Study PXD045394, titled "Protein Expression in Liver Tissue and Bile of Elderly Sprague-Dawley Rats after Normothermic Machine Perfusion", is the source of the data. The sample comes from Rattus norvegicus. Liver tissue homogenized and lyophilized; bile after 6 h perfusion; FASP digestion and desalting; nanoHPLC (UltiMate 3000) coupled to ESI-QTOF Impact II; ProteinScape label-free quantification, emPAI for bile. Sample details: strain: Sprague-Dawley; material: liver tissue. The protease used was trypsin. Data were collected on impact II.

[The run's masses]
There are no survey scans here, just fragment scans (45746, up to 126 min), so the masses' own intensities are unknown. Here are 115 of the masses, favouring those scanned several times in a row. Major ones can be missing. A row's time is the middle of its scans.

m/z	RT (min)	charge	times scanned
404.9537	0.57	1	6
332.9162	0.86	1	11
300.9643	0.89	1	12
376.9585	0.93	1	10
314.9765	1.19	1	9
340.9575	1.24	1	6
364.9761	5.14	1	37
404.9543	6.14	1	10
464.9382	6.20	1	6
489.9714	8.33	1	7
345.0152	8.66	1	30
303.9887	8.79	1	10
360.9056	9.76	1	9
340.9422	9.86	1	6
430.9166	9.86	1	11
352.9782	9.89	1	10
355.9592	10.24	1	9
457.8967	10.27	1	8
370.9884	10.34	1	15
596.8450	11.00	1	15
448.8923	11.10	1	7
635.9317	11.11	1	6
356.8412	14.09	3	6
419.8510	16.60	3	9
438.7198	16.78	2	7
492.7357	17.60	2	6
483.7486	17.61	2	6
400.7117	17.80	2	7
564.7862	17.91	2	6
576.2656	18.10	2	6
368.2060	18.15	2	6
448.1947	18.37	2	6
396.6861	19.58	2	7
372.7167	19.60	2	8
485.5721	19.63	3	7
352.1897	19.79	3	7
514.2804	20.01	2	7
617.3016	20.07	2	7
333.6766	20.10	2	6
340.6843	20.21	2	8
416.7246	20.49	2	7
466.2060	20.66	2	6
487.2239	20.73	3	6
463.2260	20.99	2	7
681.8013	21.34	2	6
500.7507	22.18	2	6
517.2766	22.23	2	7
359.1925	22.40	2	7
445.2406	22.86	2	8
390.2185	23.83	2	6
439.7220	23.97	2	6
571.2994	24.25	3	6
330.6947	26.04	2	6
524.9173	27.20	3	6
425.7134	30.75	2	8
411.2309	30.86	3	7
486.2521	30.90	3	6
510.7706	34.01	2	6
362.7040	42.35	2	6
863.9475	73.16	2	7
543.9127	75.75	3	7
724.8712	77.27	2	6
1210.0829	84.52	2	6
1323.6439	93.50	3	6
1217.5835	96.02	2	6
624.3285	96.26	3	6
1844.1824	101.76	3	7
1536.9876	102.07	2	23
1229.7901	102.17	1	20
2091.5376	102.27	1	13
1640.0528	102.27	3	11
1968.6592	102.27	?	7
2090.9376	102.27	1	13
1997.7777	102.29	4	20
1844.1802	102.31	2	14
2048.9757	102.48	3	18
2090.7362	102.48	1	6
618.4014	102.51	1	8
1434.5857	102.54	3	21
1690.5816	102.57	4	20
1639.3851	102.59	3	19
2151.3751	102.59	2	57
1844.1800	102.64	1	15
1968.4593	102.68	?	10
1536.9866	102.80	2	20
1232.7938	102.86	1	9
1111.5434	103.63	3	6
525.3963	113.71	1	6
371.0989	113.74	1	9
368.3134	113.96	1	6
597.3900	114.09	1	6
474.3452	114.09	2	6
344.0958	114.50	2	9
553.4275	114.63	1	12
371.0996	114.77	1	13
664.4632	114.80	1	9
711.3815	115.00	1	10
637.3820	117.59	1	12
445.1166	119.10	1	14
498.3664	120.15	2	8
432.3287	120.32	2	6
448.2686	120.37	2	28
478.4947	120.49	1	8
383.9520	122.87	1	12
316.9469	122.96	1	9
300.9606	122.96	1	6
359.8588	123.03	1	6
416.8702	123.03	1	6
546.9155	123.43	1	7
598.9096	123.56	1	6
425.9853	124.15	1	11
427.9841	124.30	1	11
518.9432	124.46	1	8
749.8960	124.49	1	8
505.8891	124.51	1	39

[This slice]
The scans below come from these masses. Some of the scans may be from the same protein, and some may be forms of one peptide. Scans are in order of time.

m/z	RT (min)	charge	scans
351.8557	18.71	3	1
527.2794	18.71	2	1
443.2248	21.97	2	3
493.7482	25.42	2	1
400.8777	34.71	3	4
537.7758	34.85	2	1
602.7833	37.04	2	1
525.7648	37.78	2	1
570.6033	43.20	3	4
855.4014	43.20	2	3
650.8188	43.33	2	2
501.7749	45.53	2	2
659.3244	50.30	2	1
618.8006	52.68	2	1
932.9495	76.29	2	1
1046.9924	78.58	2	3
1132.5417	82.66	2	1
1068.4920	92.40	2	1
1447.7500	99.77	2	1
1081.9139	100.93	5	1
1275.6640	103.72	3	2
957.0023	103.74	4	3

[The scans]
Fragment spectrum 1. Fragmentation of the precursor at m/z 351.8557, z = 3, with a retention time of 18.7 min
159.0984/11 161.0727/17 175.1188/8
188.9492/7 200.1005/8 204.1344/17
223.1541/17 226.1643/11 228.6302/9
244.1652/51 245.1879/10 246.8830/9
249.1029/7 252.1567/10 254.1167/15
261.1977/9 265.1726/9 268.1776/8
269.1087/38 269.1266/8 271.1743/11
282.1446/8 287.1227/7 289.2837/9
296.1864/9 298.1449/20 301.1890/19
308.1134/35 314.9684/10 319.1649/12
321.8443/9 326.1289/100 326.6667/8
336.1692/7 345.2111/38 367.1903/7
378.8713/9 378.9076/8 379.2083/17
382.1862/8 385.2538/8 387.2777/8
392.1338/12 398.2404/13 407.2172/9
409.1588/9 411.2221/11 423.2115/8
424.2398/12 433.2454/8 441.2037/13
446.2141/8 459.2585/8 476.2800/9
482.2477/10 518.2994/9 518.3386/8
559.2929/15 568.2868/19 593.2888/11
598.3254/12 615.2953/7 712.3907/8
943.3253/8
Marked peaks: 244.1652 y2 | 345.2111 y3 | 433.2454 y8^2+ | 326.1289 b3 | 398.2404 y4-H2O | 598.3254 y6-NH3 | 424.2398 y8-H2O^2+ | 308.1134 b3-H2O | 161.0727 a2 | 379.2083 int HLQ
Likeliest peptide: GMHLQAATPK
Reliability: very low
Source protein: Ornithine transcarbamylase, mitochondrial (Otc, P00481), if the peptide is right

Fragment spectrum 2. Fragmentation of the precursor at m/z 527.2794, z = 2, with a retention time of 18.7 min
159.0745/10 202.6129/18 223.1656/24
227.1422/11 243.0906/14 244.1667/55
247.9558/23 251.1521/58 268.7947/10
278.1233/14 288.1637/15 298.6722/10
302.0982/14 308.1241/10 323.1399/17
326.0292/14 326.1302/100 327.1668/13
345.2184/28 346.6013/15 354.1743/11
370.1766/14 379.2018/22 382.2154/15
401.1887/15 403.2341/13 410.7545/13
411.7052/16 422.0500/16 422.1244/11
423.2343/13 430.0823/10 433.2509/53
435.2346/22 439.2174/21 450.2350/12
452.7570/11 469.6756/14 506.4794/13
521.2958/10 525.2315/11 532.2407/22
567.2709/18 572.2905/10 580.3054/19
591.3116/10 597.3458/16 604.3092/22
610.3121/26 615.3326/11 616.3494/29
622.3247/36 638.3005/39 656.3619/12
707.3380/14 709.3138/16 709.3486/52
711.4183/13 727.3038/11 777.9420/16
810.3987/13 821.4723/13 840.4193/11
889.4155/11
Marked peaks: 244.1667 y2 | 345.2184 y3 | 433.2509 y8^2+ | 326.1302 b3 | 439.2174 b4 | 567.2709 b5 | 709.3486 b7 | 810.3987 b8 | 227.1422 y2-NH3
Likeliest peptide: GMHLQAATPK
Reliability: very high
Source protein: Ornithine transcarbamylase, mitochondrial (Otc, P00481)

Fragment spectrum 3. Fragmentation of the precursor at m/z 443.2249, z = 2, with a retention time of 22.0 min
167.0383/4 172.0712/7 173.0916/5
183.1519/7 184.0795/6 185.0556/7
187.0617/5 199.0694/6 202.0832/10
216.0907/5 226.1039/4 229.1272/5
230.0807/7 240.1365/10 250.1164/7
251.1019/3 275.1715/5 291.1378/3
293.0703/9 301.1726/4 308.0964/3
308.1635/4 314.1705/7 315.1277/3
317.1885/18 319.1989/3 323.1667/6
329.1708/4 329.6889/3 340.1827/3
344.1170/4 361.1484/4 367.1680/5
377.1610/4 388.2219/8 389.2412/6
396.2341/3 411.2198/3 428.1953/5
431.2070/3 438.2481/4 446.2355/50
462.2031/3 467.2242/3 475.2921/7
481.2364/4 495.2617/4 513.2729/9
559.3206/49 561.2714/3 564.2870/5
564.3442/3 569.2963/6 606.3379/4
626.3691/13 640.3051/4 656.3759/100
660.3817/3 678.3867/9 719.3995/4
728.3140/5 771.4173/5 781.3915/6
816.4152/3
Marked peaks: 317.1885 y3 | 446.2355 y4 | 559.3206 y5 | 656.3759 y6 | 230.0807 b2 | 640.3051 b6 | 229.1272 y2-NH3 | 202.0832 a2 | 314.1705 int LEA
Likeliest peptide: NDPLEAAR
Reliability: high
Source protein: Ornithine transcarbamylase, mitochondrial (Otc, P00481)

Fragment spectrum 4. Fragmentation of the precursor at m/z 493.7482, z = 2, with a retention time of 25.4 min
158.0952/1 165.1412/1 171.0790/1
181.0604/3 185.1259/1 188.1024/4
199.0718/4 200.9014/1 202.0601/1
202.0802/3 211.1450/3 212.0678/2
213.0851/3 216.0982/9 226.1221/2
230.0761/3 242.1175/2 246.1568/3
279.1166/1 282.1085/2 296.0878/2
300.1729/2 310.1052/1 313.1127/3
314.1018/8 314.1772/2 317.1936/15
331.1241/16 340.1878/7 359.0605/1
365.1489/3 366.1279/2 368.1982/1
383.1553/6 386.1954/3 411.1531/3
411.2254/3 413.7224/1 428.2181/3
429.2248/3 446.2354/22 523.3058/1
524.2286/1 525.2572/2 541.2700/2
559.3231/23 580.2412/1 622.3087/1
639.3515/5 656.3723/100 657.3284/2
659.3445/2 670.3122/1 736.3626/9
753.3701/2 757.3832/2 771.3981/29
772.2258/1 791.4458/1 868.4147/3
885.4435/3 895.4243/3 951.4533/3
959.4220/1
Relative to scan 3, this peptide measures about 101.05 Da heavier. The peaks in common include scan 3's y3, y4, y5 and y6. Shifted by that mass: that scan's b2 to 331.1241 (b3 here).
Marked peaks: 246.1568 y2 | 317.1936 y3 | 446.2354 y4 | 559.3231 y5 | 656.3723 y6 | 771.3981 y7 | 885.4435 y8 | 216.0982 b2 | 331.1241 b3 | 541.2700 b5 | 670.3122 b6 | 158.0952 y1-NH3 | 639.3515 y6-NH3 | 868.4147 y8-NH3 | 199.0718 b2-NH3 | 313.1127 b3-H2O | 314.1018 b3-NH3 | 411.1531 b4-NH3 | 524.2286 b5-NH3 | 188.1024 a2 | 211.1450 int PL | 213.0851 int DP | 230.0761 int ND | 340.1878 int PLE | 411.2254 int PLEA
Likeliest peptide: TNDPLEAAR
Reliability: very high
Source protein: Ornithine transcarbamylase, mitochondrial (Otc, P00481)

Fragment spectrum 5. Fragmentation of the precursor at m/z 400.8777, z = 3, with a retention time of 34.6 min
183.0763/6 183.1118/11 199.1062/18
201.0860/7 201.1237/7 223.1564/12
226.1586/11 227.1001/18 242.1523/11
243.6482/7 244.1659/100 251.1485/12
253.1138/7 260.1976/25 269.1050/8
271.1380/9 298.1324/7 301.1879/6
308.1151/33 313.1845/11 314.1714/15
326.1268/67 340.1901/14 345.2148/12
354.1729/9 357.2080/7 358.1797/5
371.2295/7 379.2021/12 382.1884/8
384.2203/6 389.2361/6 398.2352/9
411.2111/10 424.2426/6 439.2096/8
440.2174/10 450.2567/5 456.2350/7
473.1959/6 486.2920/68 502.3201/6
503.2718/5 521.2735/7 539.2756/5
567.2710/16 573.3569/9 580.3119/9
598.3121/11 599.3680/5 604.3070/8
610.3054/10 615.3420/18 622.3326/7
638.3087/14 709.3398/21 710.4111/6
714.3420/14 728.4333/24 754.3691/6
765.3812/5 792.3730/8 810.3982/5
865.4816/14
Relative to scan 2, this peptide measures about 147.07 Da heavier. The peaks in common include that scan's y2 and y3. Moved by the same mass: that scan's b3 to 473.1959 (b4 here), b5 to 714.3420 (b6 here).
Marked peaks: 244.1659 y2 | 345.2148 y3 | 615.3420 y6 | 728.4333 y7 | 865.4816 y8 | 473.1959 b4 | 714.3420 b6 | 398.2352 y4-H2O | 598.3121 y6-NH3 | 710.4111 y7-H2O | 424.2426 y8-H2O^2+ | 271.1380 int QAA | 326.1268 int GMH | 382.1884 int MHL | 439.2096 int GMHL
Likeliest peptide: FGMHLQAATPK
Reliability: very high
Source protein: Ornithine transcarbamylase, mitochondrial (Otc, P00481)

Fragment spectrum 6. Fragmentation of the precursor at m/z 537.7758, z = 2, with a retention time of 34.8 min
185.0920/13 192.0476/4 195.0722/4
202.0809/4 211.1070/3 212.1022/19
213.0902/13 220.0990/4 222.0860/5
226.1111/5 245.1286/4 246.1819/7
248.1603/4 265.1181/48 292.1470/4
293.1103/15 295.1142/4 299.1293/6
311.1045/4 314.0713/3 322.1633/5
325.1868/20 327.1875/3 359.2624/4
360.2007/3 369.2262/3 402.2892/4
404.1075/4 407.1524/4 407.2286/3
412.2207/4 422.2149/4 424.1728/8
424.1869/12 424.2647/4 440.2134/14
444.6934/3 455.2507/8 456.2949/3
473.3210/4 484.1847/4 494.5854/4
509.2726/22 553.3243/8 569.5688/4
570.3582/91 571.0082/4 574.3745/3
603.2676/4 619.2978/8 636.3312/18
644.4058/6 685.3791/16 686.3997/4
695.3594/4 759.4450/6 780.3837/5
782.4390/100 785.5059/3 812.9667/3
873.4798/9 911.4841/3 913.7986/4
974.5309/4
Marked peaks: 246.1819 y2 | 359.2624 y3 | 570.3582 y5 | 685.3791 y6 | 782.4390 y7 | 911.4841 y8 | 293.1103 b2 | 553.3243 y5-NH3 | 265.1181 a2 | 212.1022 int PN | 325.1868 int PNI | 440.2134 int DPNI | 636.3312 int PDPNIV
Likeliest peptide: YEPDPNIVK
Reliability: very high
Source protein: Ornithine transcarbamylase, mitochondrial (Otc, P00481)

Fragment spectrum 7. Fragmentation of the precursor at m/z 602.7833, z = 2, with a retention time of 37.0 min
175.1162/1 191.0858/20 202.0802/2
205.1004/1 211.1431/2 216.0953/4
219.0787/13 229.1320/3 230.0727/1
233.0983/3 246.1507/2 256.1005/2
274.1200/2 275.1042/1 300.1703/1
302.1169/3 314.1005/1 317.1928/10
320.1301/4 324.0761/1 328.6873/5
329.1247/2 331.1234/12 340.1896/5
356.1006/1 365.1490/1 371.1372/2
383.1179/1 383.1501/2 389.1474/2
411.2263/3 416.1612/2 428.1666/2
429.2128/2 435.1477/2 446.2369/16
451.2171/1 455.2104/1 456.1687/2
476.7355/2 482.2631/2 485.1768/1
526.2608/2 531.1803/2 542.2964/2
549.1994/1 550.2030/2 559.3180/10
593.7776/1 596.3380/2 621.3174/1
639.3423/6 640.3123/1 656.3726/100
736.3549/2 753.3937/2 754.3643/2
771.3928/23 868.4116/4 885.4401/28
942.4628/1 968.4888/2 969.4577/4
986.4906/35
Relative to scan 4, this peptide measures about 218.07 Da heavier. The peaks in common include scan 4's y3, y4, y5, y6, y7 and y8. Moved by the same mass: scan 4's b3 to 549.1994 (b5 here).
Marked peaks: 175.1162 y1 | 317.1928 y3 | 446.2369 y4 | 559.3180 y5 | 656.3726 y6 | 328.6873 y6^2+ | 771.3928 y7 | 885.4401 y8 | 986.4906 y9 | 219.0787 b2 | 320.1301 b3 | 549.1994 b5 | 229.1320 y2-NH3 | 300.1703 y3-NH3 | 429.2128 y4-NH3 | 542.2964 y5-NH3 | 639.3423 y6-NH3 | 753.3937 y7-H2O | 754.3643 y7-NH3 | 868.4116 y8-NH3 | 968.4888 y9-H2O | 969.4577 y9-NH3 | 302.1169 b3-H2O | 416.1612 b4-H2O | 531.1803 b5-H2O | 191.0858 a2 | 593.7776 p-H2O^2+ | 211.1431 int PL | 216.0953 int TN | 331.1234 int TND | 411.2263 int PLEA | 455.2104 int DPLE | 482.2631 int PLEAA
Likeliest peptide: SMTNDPLEAAR
Reliability: very high
Source protein: Ornithine transcarbamylase, mitochondrial (Otc, P00481)

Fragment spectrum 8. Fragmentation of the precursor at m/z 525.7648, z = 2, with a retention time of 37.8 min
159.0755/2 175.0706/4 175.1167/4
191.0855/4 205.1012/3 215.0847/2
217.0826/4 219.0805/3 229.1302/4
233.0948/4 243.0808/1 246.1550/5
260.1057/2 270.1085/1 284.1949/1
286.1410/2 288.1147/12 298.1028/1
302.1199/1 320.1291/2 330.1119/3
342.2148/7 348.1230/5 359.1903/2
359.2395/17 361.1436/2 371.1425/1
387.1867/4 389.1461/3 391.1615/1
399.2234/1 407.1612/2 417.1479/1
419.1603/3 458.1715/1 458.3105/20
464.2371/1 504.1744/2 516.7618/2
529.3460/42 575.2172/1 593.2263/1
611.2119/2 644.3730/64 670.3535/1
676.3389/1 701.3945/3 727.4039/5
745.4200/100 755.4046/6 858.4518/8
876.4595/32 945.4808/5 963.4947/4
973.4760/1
Marked peaks: 175.1167 y1 | 246.1550 y2 | 359.2395 y3 | 458.3105 y4 | 529.3460 y5 | 644.3730 y6 | 745.4200 y7 | 876.4595 y8 | 963.4947 y9 | 175.0706 b2 | 407.1612 b4 | 593.2263 b6 | 229.1302 y2-NH3 | 342.2148 y3-NH3 | 727.4039 y7-H2O | 858.4518 y8-H2O | 945.4808 y9-H2O | 389.1461 b4-H2O | 504.1744 b5-H2O | 575.2172 b6-H2O | 516.7618 p-H2O^2+ | 191.0855 int SM-CO | 205.1012 int MT-CO | 215.0847 int MT-H2O | 217.0826 int TD | 219.0805 int SM | 233.0948 int MT | 284.1949 int AVL | 286.1410 int DAV | 320.1291 int SMT | 330.1119 int MTD-H2O | 348.1230 int MTD | 387.1867 int TDAV | 399.2234 int DAVL | 419.1603 int MTDA
Likeliest peptide: SSMTDAVLAR
Reliability: very high
Source protein: Ornithine transcarbamylase, mitochondrial (Otc, P00481)

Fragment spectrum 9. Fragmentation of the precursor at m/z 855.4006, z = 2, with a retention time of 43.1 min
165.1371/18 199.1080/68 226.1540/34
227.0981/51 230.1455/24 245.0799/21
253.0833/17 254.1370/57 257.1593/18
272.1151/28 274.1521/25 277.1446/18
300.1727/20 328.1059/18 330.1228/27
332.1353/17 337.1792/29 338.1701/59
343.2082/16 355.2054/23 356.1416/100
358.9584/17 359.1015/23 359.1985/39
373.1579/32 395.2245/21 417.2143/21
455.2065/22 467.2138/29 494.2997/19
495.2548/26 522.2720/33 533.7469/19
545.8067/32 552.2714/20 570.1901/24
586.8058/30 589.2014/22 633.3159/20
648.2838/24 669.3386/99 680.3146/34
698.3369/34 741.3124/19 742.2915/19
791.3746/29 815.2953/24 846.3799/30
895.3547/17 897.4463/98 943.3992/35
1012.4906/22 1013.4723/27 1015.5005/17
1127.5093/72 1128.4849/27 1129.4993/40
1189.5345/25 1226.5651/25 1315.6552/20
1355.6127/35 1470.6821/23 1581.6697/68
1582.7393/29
Marked peaks: 359.1985 y3 | 522.2720 y4 | 669.3386 y5 | 897.4463 y7 | 1012.4906 y8 | 1127.5093 y9 | 1226.5651 y10 | 1355.6127 y11 | 226.1540 b2 | 698.3369 b6 | 338.1701 b3-NH3 | 467.2138 b4-NH3 | 680.3146 b6-H2O
Likeliest peptide: KPEEVDDEVFYSPR
Reliability: very high
Source protein: Ornithine transcarbamylase, mitochondrial (Otc, P00481)

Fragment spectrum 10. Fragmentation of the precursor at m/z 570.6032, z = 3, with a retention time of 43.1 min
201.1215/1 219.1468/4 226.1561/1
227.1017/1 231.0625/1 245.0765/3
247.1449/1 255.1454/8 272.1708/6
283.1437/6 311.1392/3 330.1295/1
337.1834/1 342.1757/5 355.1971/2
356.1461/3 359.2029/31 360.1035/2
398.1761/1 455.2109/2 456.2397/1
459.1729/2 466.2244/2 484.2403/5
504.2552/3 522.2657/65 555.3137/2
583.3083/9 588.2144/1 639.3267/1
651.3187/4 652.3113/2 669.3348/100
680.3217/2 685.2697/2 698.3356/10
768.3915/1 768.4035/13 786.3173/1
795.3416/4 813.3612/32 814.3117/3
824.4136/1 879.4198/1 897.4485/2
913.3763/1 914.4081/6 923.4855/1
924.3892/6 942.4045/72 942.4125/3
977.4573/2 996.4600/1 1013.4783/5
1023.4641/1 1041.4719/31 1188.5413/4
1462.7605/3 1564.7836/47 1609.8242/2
The same neutral mass as scan 9, at another charge and at about the same time. Recurring here: that scan's b2, b6, y3, y4, y5 and y7.
Marked peaks: 272.1708 y2 | 359.2029 y3 | 522.2657 y4 | 669.3348 y5 | 768.4035 y6 | 897.4485 y7 | 226.1561 b2 | 355.1971 b3 | 484.2403 b4 | 583.3083 b5 | 698.3356 b6 | 813.3612 b7 | 942.4045 b8 | 1041.4719 b9 | 1188.5413 b10 | 255.1454 y2-NH3 | 342.1757 y3-NH3 | 504.2552 y4-H2O | 651.3187 y5-H2O | 652.3113 y5-NH3 | 337.1834 b3-H2O | 466.2244 b4-H2O | 680.3217 b6-H2O | 398.1761 b7-H2O^2+ | 924.3892 b8-H2O | 1023.4641 b9-H2O | 555.3137 a5 | 914.4081 a8 | 1013.4783 a9 | 219.1468 int VF-CO | 227.1017 int PE | 231.0625 int DD | 245.0765 int DE | 247.1449 int VF | 283.1437 int FY-CO | 311.1392 int FY | 330.1295 int VDD | 356.1461 int PEE | 360.1035 int DDE | 455.2109 int PEEV | 459.1729 int EVDD | 685.2697 int PEEVDD
Likeliest peptide: KPEEVDDEVFYSPR
Reliability: very high
Source protein: Ornithine transcarbamylase, mitochondrial (Otc, P00481)

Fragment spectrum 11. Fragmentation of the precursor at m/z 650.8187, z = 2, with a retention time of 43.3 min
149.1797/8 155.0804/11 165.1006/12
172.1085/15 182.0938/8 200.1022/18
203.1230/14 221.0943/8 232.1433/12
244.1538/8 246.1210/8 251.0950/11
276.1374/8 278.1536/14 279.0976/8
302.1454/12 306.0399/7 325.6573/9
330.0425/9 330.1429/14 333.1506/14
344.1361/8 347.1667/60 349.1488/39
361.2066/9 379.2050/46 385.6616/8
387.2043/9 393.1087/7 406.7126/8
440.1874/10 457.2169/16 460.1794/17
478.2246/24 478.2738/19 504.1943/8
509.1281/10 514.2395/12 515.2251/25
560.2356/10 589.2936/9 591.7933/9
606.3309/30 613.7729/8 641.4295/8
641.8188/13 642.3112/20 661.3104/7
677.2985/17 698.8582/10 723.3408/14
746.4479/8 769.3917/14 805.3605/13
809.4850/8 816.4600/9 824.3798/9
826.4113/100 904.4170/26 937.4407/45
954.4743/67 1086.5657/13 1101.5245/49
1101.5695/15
Marked peaks: 278.1536 y2 | 379.2050 y3 | 478.2738 y4 | 606.3309 y5 | 769.3917 y6 | 826.4113 y7 | 954.4743 y8 | 1101.5245 y9 | 200.1022 b2 | 347.1667 b3 | 589.2936 y5-NH3 | 937.4407 y8-NH3 | 182.0938 b2-H2O | 330.1429 b3-NH3 | 457.2169 b4-H2O | 514.2395 b5-H2O | 515.2251 b5-NH3 | 677.2985 b6-H2O | 805.3605 b7-H2O | 904.4170 b8-H2O | 172.1085 a2 | 641.8188 p-H2O^2+ | 642.3112 p-NH3^2+ | 221.0943 int GY | 349.1488 int QGY
Likeliest peptide: QAFQGYQVTMK
Reliability: very high
Source protein: Ornithine transcarbamylase, mitochondrial (Otc, P00481)

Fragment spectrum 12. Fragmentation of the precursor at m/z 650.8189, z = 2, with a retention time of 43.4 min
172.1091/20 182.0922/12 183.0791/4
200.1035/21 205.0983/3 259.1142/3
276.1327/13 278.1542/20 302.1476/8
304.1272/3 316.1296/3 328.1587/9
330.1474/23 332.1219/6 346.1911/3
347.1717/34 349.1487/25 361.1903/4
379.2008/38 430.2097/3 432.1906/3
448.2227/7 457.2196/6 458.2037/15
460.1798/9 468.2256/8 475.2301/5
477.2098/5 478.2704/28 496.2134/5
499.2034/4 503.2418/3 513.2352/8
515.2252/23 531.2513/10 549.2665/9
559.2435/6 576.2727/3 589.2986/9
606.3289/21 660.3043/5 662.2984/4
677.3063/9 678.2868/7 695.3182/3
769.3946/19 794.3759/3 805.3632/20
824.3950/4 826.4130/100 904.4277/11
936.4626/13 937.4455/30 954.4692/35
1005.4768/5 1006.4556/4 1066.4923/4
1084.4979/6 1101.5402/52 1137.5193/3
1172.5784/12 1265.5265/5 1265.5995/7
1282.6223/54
The same precursor as scan 11 and at about the same time. Shared peaks include that scan's y2, y3, y4, y5, y6, y7, y8 and y9.
Marked peaks: 278.1542 y2 | 379.2008 y3 | 478.2704 y4 | 606.3289 y5 | 769.3946 y6 | 826.4130 y7 | 954.4692 y8 | 1101.5402 y9 | 1172.5784 y10 | 200.1035 b2 | 347.1717 b3 | 475.2301 b4 | 695.3182 b6 | 361.1903 y3-H2O | 589.2986 y5-NH3 | 936.4626 y8-H2O | 937.4455 y8-NH3 | 182.0922 b2-H2O | 183.0791 b2-NH3 | 330.1474 b3-NH3 | 457.2196 b4-H2O | 458.2037 b4-NH3 | 515.2252 b5-NH3 | 677.3063 b6-H2O | 678.2868 b6-NH3 | 805.3632 b7-H2O | 904.4277 b8-H2O | 1005.4768 b9-H2O | 1006.4556 b9-NH3 | 172.1091 a2 | 276.1327 int FQ | 349.1487 int QGY | 448.2227 int GYQV | 477.2098 int QGYQ
Likeliest peptide: QAFQGYQVTMK
Reliability: very high
Source protein: Ornithine transcarbamylase, mitochondrial (Otc, P00481)

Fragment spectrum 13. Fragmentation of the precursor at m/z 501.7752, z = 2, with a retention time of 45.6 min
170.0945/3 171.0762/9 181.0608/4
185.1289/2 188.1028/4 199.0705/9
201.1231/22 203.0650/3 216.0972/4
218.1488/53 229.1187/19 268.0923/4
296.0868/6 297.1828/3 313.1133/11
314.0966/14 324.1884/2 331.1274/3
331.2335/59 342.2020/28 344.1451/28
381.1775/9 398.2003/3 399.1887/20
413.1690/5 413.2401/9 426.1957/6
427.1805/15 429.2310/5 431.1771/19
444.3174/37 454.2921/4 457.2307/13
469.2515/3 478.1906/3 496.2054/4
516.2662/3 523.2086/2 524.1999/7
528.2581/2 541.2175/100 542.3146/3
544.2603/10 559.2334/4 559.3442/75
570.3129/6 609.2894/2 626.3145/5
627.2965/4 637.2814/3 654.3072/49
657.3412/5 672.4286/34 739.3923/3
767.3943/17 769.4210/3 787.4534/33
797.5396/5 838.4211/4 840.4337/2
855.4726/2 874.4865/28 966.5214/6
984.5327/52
Marked peaks: 218.1488 y2 | 331.2335 y3 | 444.3174 y4 | 559.3442 y5 | 672.4286 y6 | 787.4534 y7 | 874.4865 y8 | 216.0972 b2 | 331.1274 b3 | 559.2334 b5 | 201.1231 y2-NH3 | 542.3146 y5-NH3 | 429.2310 y8-NH3^2+ | 199.0705 b2-NH3 | 313.1133 b3-H2O | 314.0966 b3-NH3 | 426.1957 b4-H2O | 427.1805 b4-NH3 | 654.3072 b6-H2O | 767.3943 b7-H2O | 838.4211 b8-H2O | 188.1028 a2 | 185.1289 int LA | 203.0650 int SD | 229.1187 int DL | 342.2020 int LDI | 344.1451 int DLD | 413.2401 int DILA | 431.1771 int SDLD | 457.2307 int DLDI
Likeliest peptide: QSDLDILAK
Reliability: very high
Source protein: Ornithine transcarbamylase, mitochondrial (Otc, P00481)

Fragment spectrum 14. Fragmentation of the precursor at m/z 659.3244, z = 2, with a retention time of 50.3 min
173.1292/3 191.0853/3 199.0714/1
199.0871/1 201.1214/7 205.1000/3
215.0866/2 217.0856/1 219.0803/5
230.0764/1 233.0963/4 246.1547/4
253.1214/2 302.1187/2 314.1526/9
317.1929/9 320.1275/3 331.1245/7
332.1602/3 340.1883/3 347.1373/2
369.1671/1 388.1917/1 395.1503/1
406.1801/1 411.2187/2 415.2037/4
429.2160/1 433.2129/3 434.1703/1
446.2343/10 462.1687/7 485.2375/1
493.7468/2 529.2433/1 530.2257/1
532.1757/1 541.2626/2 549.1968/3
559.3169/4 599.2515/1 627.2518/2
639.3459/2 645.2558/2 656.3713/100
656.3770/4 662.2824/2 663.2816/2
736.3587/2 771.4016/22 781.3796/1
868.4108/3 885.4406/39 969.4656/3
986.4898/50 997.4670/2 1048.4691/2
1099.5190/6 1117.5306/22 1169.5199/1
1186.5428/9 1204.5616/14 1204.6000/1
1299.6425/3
Relative to scan 7, this peptide measures about 113.08 Da heavier. Shared peaks include that scan's y3, y4, y5, y6, y7, y8 and y9. Shifted by that mass: that scan's b2 to 332.1602 (b3 here), b3 to 433.2129 (b4 here), b5 to 662.2824 (b6 here).
Marked peaks: 246.1547 y2 | 317.1929 y3 | 446.2343 y4 | 559.3169 y5 | 656.3713 y6 | 771.4016 y7 | 885.4406 y8 | 986.4898 y9 | 493.7468 y9^2+ | 1117.5306 y10 | 1204.5616 y11 | 201.1214 b2 | 332.1602 b3 | 433.2129 b4 | 662.2824 b6 | 639.3459 y6-NH3 | 868.4108 y8-NH3 | 969.4656 y9-NH3 | 485.2375 y9-NH3^2+ | 1099.5190 y10-H2O | 1186.5428 y11-H2O | 314.1526 b3-H2O | 415.2037 b4-H2O | 529.2433 b5-H2O | 530.2257 b5-NH3 | 645.2558 b6-NH3 | 173.1292 a2 | 191.0853 int SM-CO | 205.1000 int MT-CO | 215.0866 int MT-H2O | 219.0803 int SM | 230.0764 int ND | 233.0963 int MT | 302.1187 int SMT-H2O | 320.1275 int SMT | 331.1245 int TND | 340.1883 int PLE | 347.1373 int MTN | 434.1703 int SMTN
Likeliest peptide: LSMTNDPLEAAR
Reliability: very high
Source protein: Ornithine transcarbamylase, mitochondrial (Otc, P00481)

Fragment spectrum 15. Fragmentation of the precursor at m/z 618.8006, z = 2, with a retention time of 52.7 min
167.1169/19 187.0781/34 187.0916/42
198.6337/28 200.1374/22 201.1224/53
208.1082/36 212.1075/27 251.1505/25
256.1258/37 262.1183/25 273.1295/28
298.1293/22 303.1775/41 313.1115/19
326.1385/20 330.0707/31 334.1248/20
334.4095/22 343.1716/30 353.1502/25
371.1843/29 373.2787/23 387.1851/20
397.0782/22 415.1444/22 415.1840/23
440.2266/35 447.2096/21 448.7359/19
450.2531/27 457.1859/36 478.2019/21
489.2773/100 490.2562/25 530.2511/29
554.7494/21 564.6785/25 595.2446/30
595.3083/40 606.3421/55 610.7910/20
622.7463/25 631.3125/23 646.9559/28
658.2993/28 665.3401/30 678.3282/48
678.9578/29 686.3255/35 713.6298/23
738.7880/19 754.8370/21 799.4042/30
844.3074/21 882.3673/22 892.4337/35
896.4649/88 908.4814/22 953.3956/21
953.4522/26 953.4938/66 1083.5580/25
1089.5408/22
Marked peaks: nothing assigned
Likeliest peptide: unassigned

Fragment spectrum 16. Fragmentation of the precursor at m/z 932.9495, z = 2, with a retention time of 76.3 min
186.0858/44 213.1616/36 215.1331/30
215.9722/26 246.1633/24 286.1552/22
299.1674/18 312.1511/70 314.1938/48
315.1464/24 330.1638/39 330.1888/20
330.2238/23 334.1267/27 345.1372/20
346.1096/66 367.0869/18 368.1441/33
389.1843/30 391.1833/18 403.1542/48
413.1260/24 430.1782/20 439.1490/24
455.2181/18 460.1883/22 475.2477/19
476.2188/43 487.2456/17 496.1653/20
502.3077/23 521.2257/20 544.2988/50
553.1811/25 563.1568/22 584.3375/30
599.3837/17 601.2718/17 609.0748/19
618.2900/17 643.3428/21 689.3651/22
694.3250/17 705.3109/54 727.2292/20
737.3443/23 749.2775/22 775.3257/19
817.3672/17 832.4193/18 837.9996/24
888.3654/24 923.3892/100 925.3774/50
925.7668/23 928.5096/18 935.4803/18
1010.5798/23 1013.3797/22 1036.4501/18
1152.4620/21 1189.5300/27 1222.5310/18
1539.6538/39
Marked peaks: 391.1833 y3 | 705.3109 y6 | 923.3892 y8 | 1036.4501 y9 | 1222.5310 y10 | 1539.6538 y13 | 213.1616 b2
Likeliest peptide: VLITDTWISMGQEDEK
Reliability: high
Source protein: Ornithine transcarbamylase, mitochondrial (Otc, P00481)

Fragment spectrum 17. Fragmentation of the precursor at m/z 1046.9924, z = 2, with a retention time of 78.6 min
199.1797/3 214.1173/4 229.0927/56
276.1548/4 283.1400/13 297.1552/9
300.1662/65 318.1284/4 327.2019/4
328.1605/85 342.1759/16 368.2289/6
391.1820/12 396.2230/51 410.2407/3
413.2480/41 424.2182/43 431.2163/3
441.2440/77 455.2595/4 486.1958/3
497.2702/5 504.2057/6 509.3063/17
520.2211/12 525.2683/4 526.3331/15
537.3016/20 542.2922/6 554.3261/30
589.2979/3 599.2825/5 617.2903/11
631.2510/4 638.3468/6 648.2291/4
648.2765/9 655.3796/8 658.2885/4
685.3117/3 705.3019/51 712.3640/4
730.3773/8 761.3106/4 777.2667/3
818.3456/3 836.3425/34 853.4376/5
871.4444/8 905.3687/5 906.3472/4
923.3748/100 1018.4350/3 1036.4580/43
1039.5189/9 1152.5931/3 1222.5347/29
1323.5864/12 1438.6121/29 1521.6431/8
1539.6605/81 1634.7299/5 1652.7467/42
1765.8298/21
Against scan 16, this peptide measures about 228.09 Da heavier. The peaks in common include that scan's y3, y6, y8, y9, y10 and y13. Shifted by that mass: that scan's b2 to 441.2440 (b5 here).
Marked peaks: 276.1548 y2 | 391.1820 y3 | 520.2211 y4 | 648.2765 y5 | 705.3019 y6 | 836.3425 y7 | 923.3748 y8 | 1036.4580 y9 | 1222.5347 y10 | 1323.5864 y11 | 1438.6121 y12 | 1539.6605 y13 | 1652.7467 y14 | 1765.8298 y15 | 229.0927 b3 | 328.1605 b4 | 441.2440 b5 | 554.3261 b6 | 655.3796 b7 | 871.4444 b9 | 631.2510 y5-NH3 | 905.3687 y8-H2O | 906.3472 y8-NH3 | 1521.6431 y13-H2O | 1634.7299 y14-H2O | 424.2182 b5-NH3 | 537.3016 b6-NH3 | 638.3468 b7-NH3 | 853.4376 b9-H2O | 1039.5189 b10-H2O | 1152.5931 b11-H2O | 300.1662 a4 | 413.2480 a5 | 526.3331 a6 | 214.1173 int NV | 318.1284 int TDT | 327.2019 int NVL | 504.2057 int TDTW
Likeliest peptide: GGNVLITDTWISMGQEDEK
Reliability: very high
Source protein: Ornithine transcarbamylase, mitochondrial (Otc, P00481)

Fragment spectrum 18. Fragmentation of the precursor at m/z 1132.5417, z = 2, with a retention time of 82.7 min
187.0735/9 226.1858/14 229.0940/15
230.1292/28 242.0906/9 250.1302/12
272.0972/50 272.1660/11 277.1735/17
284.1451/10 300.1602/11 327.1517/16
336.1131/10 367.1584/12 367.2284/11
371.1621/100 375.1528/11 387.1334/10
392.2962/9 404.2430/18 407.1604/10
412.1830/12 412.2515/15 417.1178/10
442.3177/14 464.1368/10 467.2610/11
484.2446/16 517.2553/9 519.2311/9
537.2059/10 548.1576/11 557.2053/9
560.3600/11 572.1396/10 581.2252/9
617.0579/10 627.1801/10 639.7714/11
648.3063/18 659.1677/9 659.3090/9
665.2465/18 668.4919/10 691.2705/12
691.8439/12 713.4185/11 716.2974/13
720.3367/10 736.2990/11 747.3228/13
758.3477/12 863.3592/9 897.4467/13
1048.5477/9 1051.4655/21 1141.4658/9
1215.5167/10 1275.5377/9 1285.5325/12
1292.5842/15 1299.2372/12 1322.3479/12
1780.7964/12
Marked peaks: 404.2430 y3 | 648.3063 y5 | 1051.4655 y9 | 1780.7964 y15 | 272.0972 b3 | 371.1621 b4 | 484.2446 b5 | 758.3477 y6-H2O
Likeliest peptide: [+43.0058]-GGNVLITDTWISMGQEDEKK
Reliability: low
Source protein: Ornithine transcarbamylase, mitochondrial (Otc, P00481), if the peptide is right

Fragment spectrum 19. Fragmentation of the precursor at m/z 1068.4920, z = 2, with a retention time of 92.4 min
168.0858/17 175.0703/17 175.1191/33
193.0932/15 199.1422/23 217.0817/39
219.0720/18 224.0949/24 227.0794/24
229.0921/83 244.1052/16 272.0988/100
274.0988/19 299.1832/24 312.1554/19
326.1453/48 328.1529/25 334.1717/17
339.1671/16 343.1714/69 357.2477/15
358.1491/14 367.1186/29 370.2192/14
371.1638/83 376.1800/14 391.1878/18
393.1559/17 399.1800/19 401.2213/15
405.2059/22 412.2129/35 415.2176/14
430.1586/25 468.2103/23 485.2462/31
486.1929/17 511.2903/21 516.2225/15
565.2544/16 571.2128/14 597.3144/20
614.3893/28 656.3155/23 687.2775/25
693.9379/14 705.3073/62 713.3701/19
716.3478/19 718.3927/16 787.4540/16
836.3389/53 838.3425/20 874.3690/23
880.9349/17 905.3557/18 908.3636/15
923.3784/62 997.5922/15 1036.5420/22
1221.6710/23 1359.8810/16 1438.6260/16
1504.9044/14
Marked peaks: 391.1878 y3 | 705.3073 y6 | 836.3389 y7 | 923.3784 y8 | 1438.6260 y12 | 272.0988 b3 | 371.1638 b4 | 905.3557 y8-H2O | 244.1052 a3 | 343.1714 a4 | 401.2213 int TWI | 430.1586 int GQED
Likeliest peptide: [+43.0058]-GGNVLITDTWISMGQEDEK
Reliability: low
Source protein: Ornithine transcarbamylase, mitochondrial (Otc, P00481), if the peptide is right

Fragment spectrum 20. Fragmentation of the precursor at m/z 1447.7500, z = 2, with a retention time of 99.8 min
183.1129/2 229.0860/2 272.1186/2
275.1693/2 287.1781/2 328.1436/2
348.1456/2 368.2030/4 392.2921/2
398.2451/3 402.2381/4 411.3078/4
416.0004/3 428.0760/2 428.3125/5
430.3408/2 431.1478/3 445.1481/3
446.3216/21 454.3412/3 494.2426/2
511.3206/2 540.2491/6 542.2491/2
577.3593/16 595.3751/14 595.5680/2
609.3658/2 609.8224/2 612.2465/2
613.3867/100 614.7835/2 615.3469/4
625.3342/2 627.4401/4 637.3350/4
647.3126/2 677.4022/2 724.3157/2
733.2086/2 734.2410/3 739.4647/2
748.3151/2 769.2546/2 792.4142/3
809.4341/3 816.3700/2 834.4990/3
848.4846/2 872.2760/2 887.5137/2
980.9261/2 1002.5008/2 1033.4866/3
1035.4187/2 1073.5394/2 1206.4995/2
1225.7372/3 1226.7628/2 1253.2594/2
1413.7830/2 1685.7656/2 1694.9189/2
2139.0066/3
Marked peaks: 613.3867 y5
Likeliest peptide: AAVAGEDGRM[+15.9949]IAGQVLDINLAAEPKVNR
Reliability: low
Source protein: Heterogeneous nuclear ribonucleoprotein C (Hnrnpc, G3V9R8), if the peptide is right

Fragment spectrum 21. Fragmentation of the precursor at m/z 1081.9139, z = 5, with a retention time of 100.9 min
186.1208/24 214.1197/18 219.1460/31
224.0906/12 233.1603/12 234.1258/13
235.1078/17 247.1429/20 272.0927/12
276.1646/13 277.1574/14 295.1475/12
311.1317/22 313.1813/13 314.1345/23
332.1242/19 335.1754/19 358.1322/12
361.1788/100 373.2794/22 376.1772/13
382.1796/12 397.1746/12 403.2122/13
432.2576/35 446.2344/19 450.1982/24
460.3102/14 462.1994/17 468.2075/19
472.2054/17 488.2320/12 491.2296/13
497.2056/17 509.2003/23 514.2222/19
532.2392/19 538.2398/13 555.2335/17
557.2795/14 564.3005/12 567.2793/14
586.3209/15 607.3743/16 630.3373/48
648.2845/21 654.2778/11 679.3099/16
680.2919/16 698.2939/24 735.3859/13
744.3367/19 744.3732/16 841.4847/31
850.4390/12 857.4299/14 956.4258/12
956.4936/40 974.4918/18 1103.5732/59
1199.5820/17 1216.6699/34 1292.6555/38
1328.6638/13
Marked peaks: nothing assigned
Likeliest peptide: no reliable match

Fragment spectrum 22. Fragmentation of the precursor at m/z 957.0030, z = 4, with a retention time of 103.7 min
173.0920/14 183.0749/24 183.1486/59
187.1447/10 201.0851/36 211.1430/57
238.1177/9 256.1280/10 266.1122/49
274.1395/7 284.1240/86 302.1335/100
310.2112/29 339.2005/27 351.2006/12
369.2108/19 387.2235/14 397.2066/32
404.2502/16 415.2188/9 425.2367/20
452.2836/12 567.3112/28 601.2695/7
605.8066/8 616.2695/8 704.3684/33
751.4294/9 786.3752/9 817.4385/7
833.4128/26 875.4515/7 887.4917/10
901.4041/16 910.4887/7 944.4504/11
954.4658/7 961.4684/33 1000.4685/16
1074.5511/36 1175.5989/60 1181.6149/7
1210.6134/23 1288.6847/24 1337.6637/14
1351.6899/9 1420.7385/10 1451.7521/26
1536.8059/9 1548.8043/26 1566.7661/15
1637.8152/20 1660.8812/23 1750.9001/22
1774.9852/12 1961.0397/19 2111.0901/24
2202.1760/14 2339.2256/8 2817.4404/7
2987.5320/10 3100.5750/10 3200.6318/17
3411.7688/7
Marked peaks: 404.2502 y4 | 567.3112 y5 | 704.3684 y6 | 833.4128 y7 | 961.4684 y8 | 1074.5511 y9 | 1175.5989 y10 | 1288.6847 y11 | 1451.7521 y12 | 1566.7661 y13 | 1637.8152 y14 | 1750.9001 y15 | 2202.1760 y19 | 2339.2256 y20 | 2817.4404 y24 | 2987.5320 y26 | 3200.6318 y28 | 201.0851 b2 | 302.1335 b3 | 415.2188 b4 | 1210.6134 b12 | 387.2235 y4-NH3 | 944.4504 y8-NH3 | 183.0749 b2-H2O | 284.1240 b3-H2O | 397.2066 b4-H2O | 173.0920 a2 | 274.1395 a3 | 183.1486 int IP-CO | 211.1430 int IP | 310.2112 int PIV | 339.2005 int PIQ | 452.2836 int PIQI
Likeliest peptide: EATIPIVNGLSDLYHPIQILADYLTLQEHYGSLK
Reliability: very high
Source protein: Ornithine transcarbamylase, mitochondrial (Otc, P00481)

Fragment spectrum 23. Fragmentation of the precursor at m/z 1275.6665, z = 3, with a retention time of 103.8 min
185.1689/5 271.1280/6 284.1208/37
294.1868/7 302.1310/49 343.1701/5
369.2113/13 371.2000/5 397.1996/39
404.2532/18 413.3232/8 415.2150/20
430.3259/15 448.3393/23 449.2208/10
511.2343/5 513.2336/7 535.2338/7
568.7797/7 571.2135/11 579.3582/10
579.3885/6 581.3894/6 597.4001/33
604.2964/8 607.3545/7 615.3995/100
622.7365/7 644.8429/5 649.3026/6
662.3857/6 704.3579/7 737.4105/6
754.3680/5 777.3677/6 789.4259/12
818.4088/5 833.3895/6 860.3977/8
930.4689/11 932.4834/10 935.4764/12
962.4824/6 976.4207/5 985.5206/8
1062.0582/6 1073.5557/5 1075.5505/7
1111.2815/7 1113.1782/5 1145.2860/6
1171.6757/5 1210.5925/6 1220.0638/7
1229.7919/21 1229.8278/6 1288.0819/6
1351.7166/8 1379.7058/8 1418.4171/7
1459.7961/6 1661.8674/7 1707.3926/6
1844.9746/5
Same neutral mass as scan 22, at another charge and at about the same time. Shared peaks include scan 22's b3, b4, y4 and y6.
Marked peaks: 404.2532 y4 | 704.3579 y6 | 644.8429 y11^2+ | 932.4834 y16^2+ | 302.1310 b3 | 415.2150 b4 | 284.1208 b3-H2O | 397.1996 b4-H2O
Likeliest peptide: EATIPIVNGLSDLYHPIQILADYLTLQEHYGSLK
Reliability: low
Source protein: Ornithine transcarbamylase, mitochondrial (Otc, P00481), if the peptide is right

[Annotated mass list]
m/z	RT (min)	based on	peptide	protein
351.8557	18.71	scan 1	GMHLQAATPK (only a guess)	Otc, if the peptide is right
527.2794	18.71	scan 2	GMHLQAATPK	Otc
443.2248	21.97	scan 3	NDPLEAAR	Otc
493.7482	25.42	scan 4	TNDPLEAAR	Otc
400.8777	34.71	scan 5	FGMHLQAATPK	Otc
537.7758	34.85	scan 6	YEPDPNIVK	Otc
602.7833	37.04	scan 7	SMTNDPLEAAR	Otc
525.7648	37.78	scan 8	SSMTDAVLAR	Otc
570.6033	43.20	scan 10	KPEEVDDEVFYSPR	Otc
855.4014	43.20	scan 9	KPEEVDDEVFYSPR	Otc
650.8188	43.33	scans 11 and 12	QAFQGYQVTMK	Otc
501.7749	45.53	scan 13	QSDLDILAK	Otc
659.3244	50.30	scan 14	LSMTNDPLEAAR	Otc
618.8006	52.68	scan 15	no label	-
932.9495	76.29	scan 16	VLITDTWISMGQEDEK	Otc
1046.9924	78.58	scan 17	GGNVLITDTWISMGQEDEK	Otc
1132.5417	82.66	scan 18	[+43.0058]-GGNVLITDTWISMGQEDEKK (only a guess)	Otc, if the peptide is right
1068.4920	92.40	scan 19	[+43.0058]-GGNVLITDTWISMGQEDEK (only a guess)	Otc, if the peptide is right
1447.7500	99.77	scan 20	AAVAGEDGRM[+15.9949]IAGQVLDINLAAEPKVNR (uncertain)	Hnrnpc, if the peptide is right
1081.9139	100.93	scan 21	no label	-
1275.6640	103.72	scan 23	EATIPIVNGLSDLYHPIQILADYLTLQEHYGSLK (uncertain)	Otc, if the peptide is right
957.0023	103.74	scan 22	EATIPIVNGLSDLYHPIQILADYLTLQEHYGSLK	Otc

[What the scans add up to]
- Scans 2, 3, 4, 5, 6, 7, 8, 9, 10, 11, 12, 13, 14, 16, 17 and 22: 14 peptides of Ornithine transcarbamylase, mitochondrial (Otc, P00481). These scans cover residues 132-141, 145-187, 211-221, 223-231, 244-274, 279-289 and 307-320 of its 354 residues. Scans 1, 18, 19 and 23 may belong here too.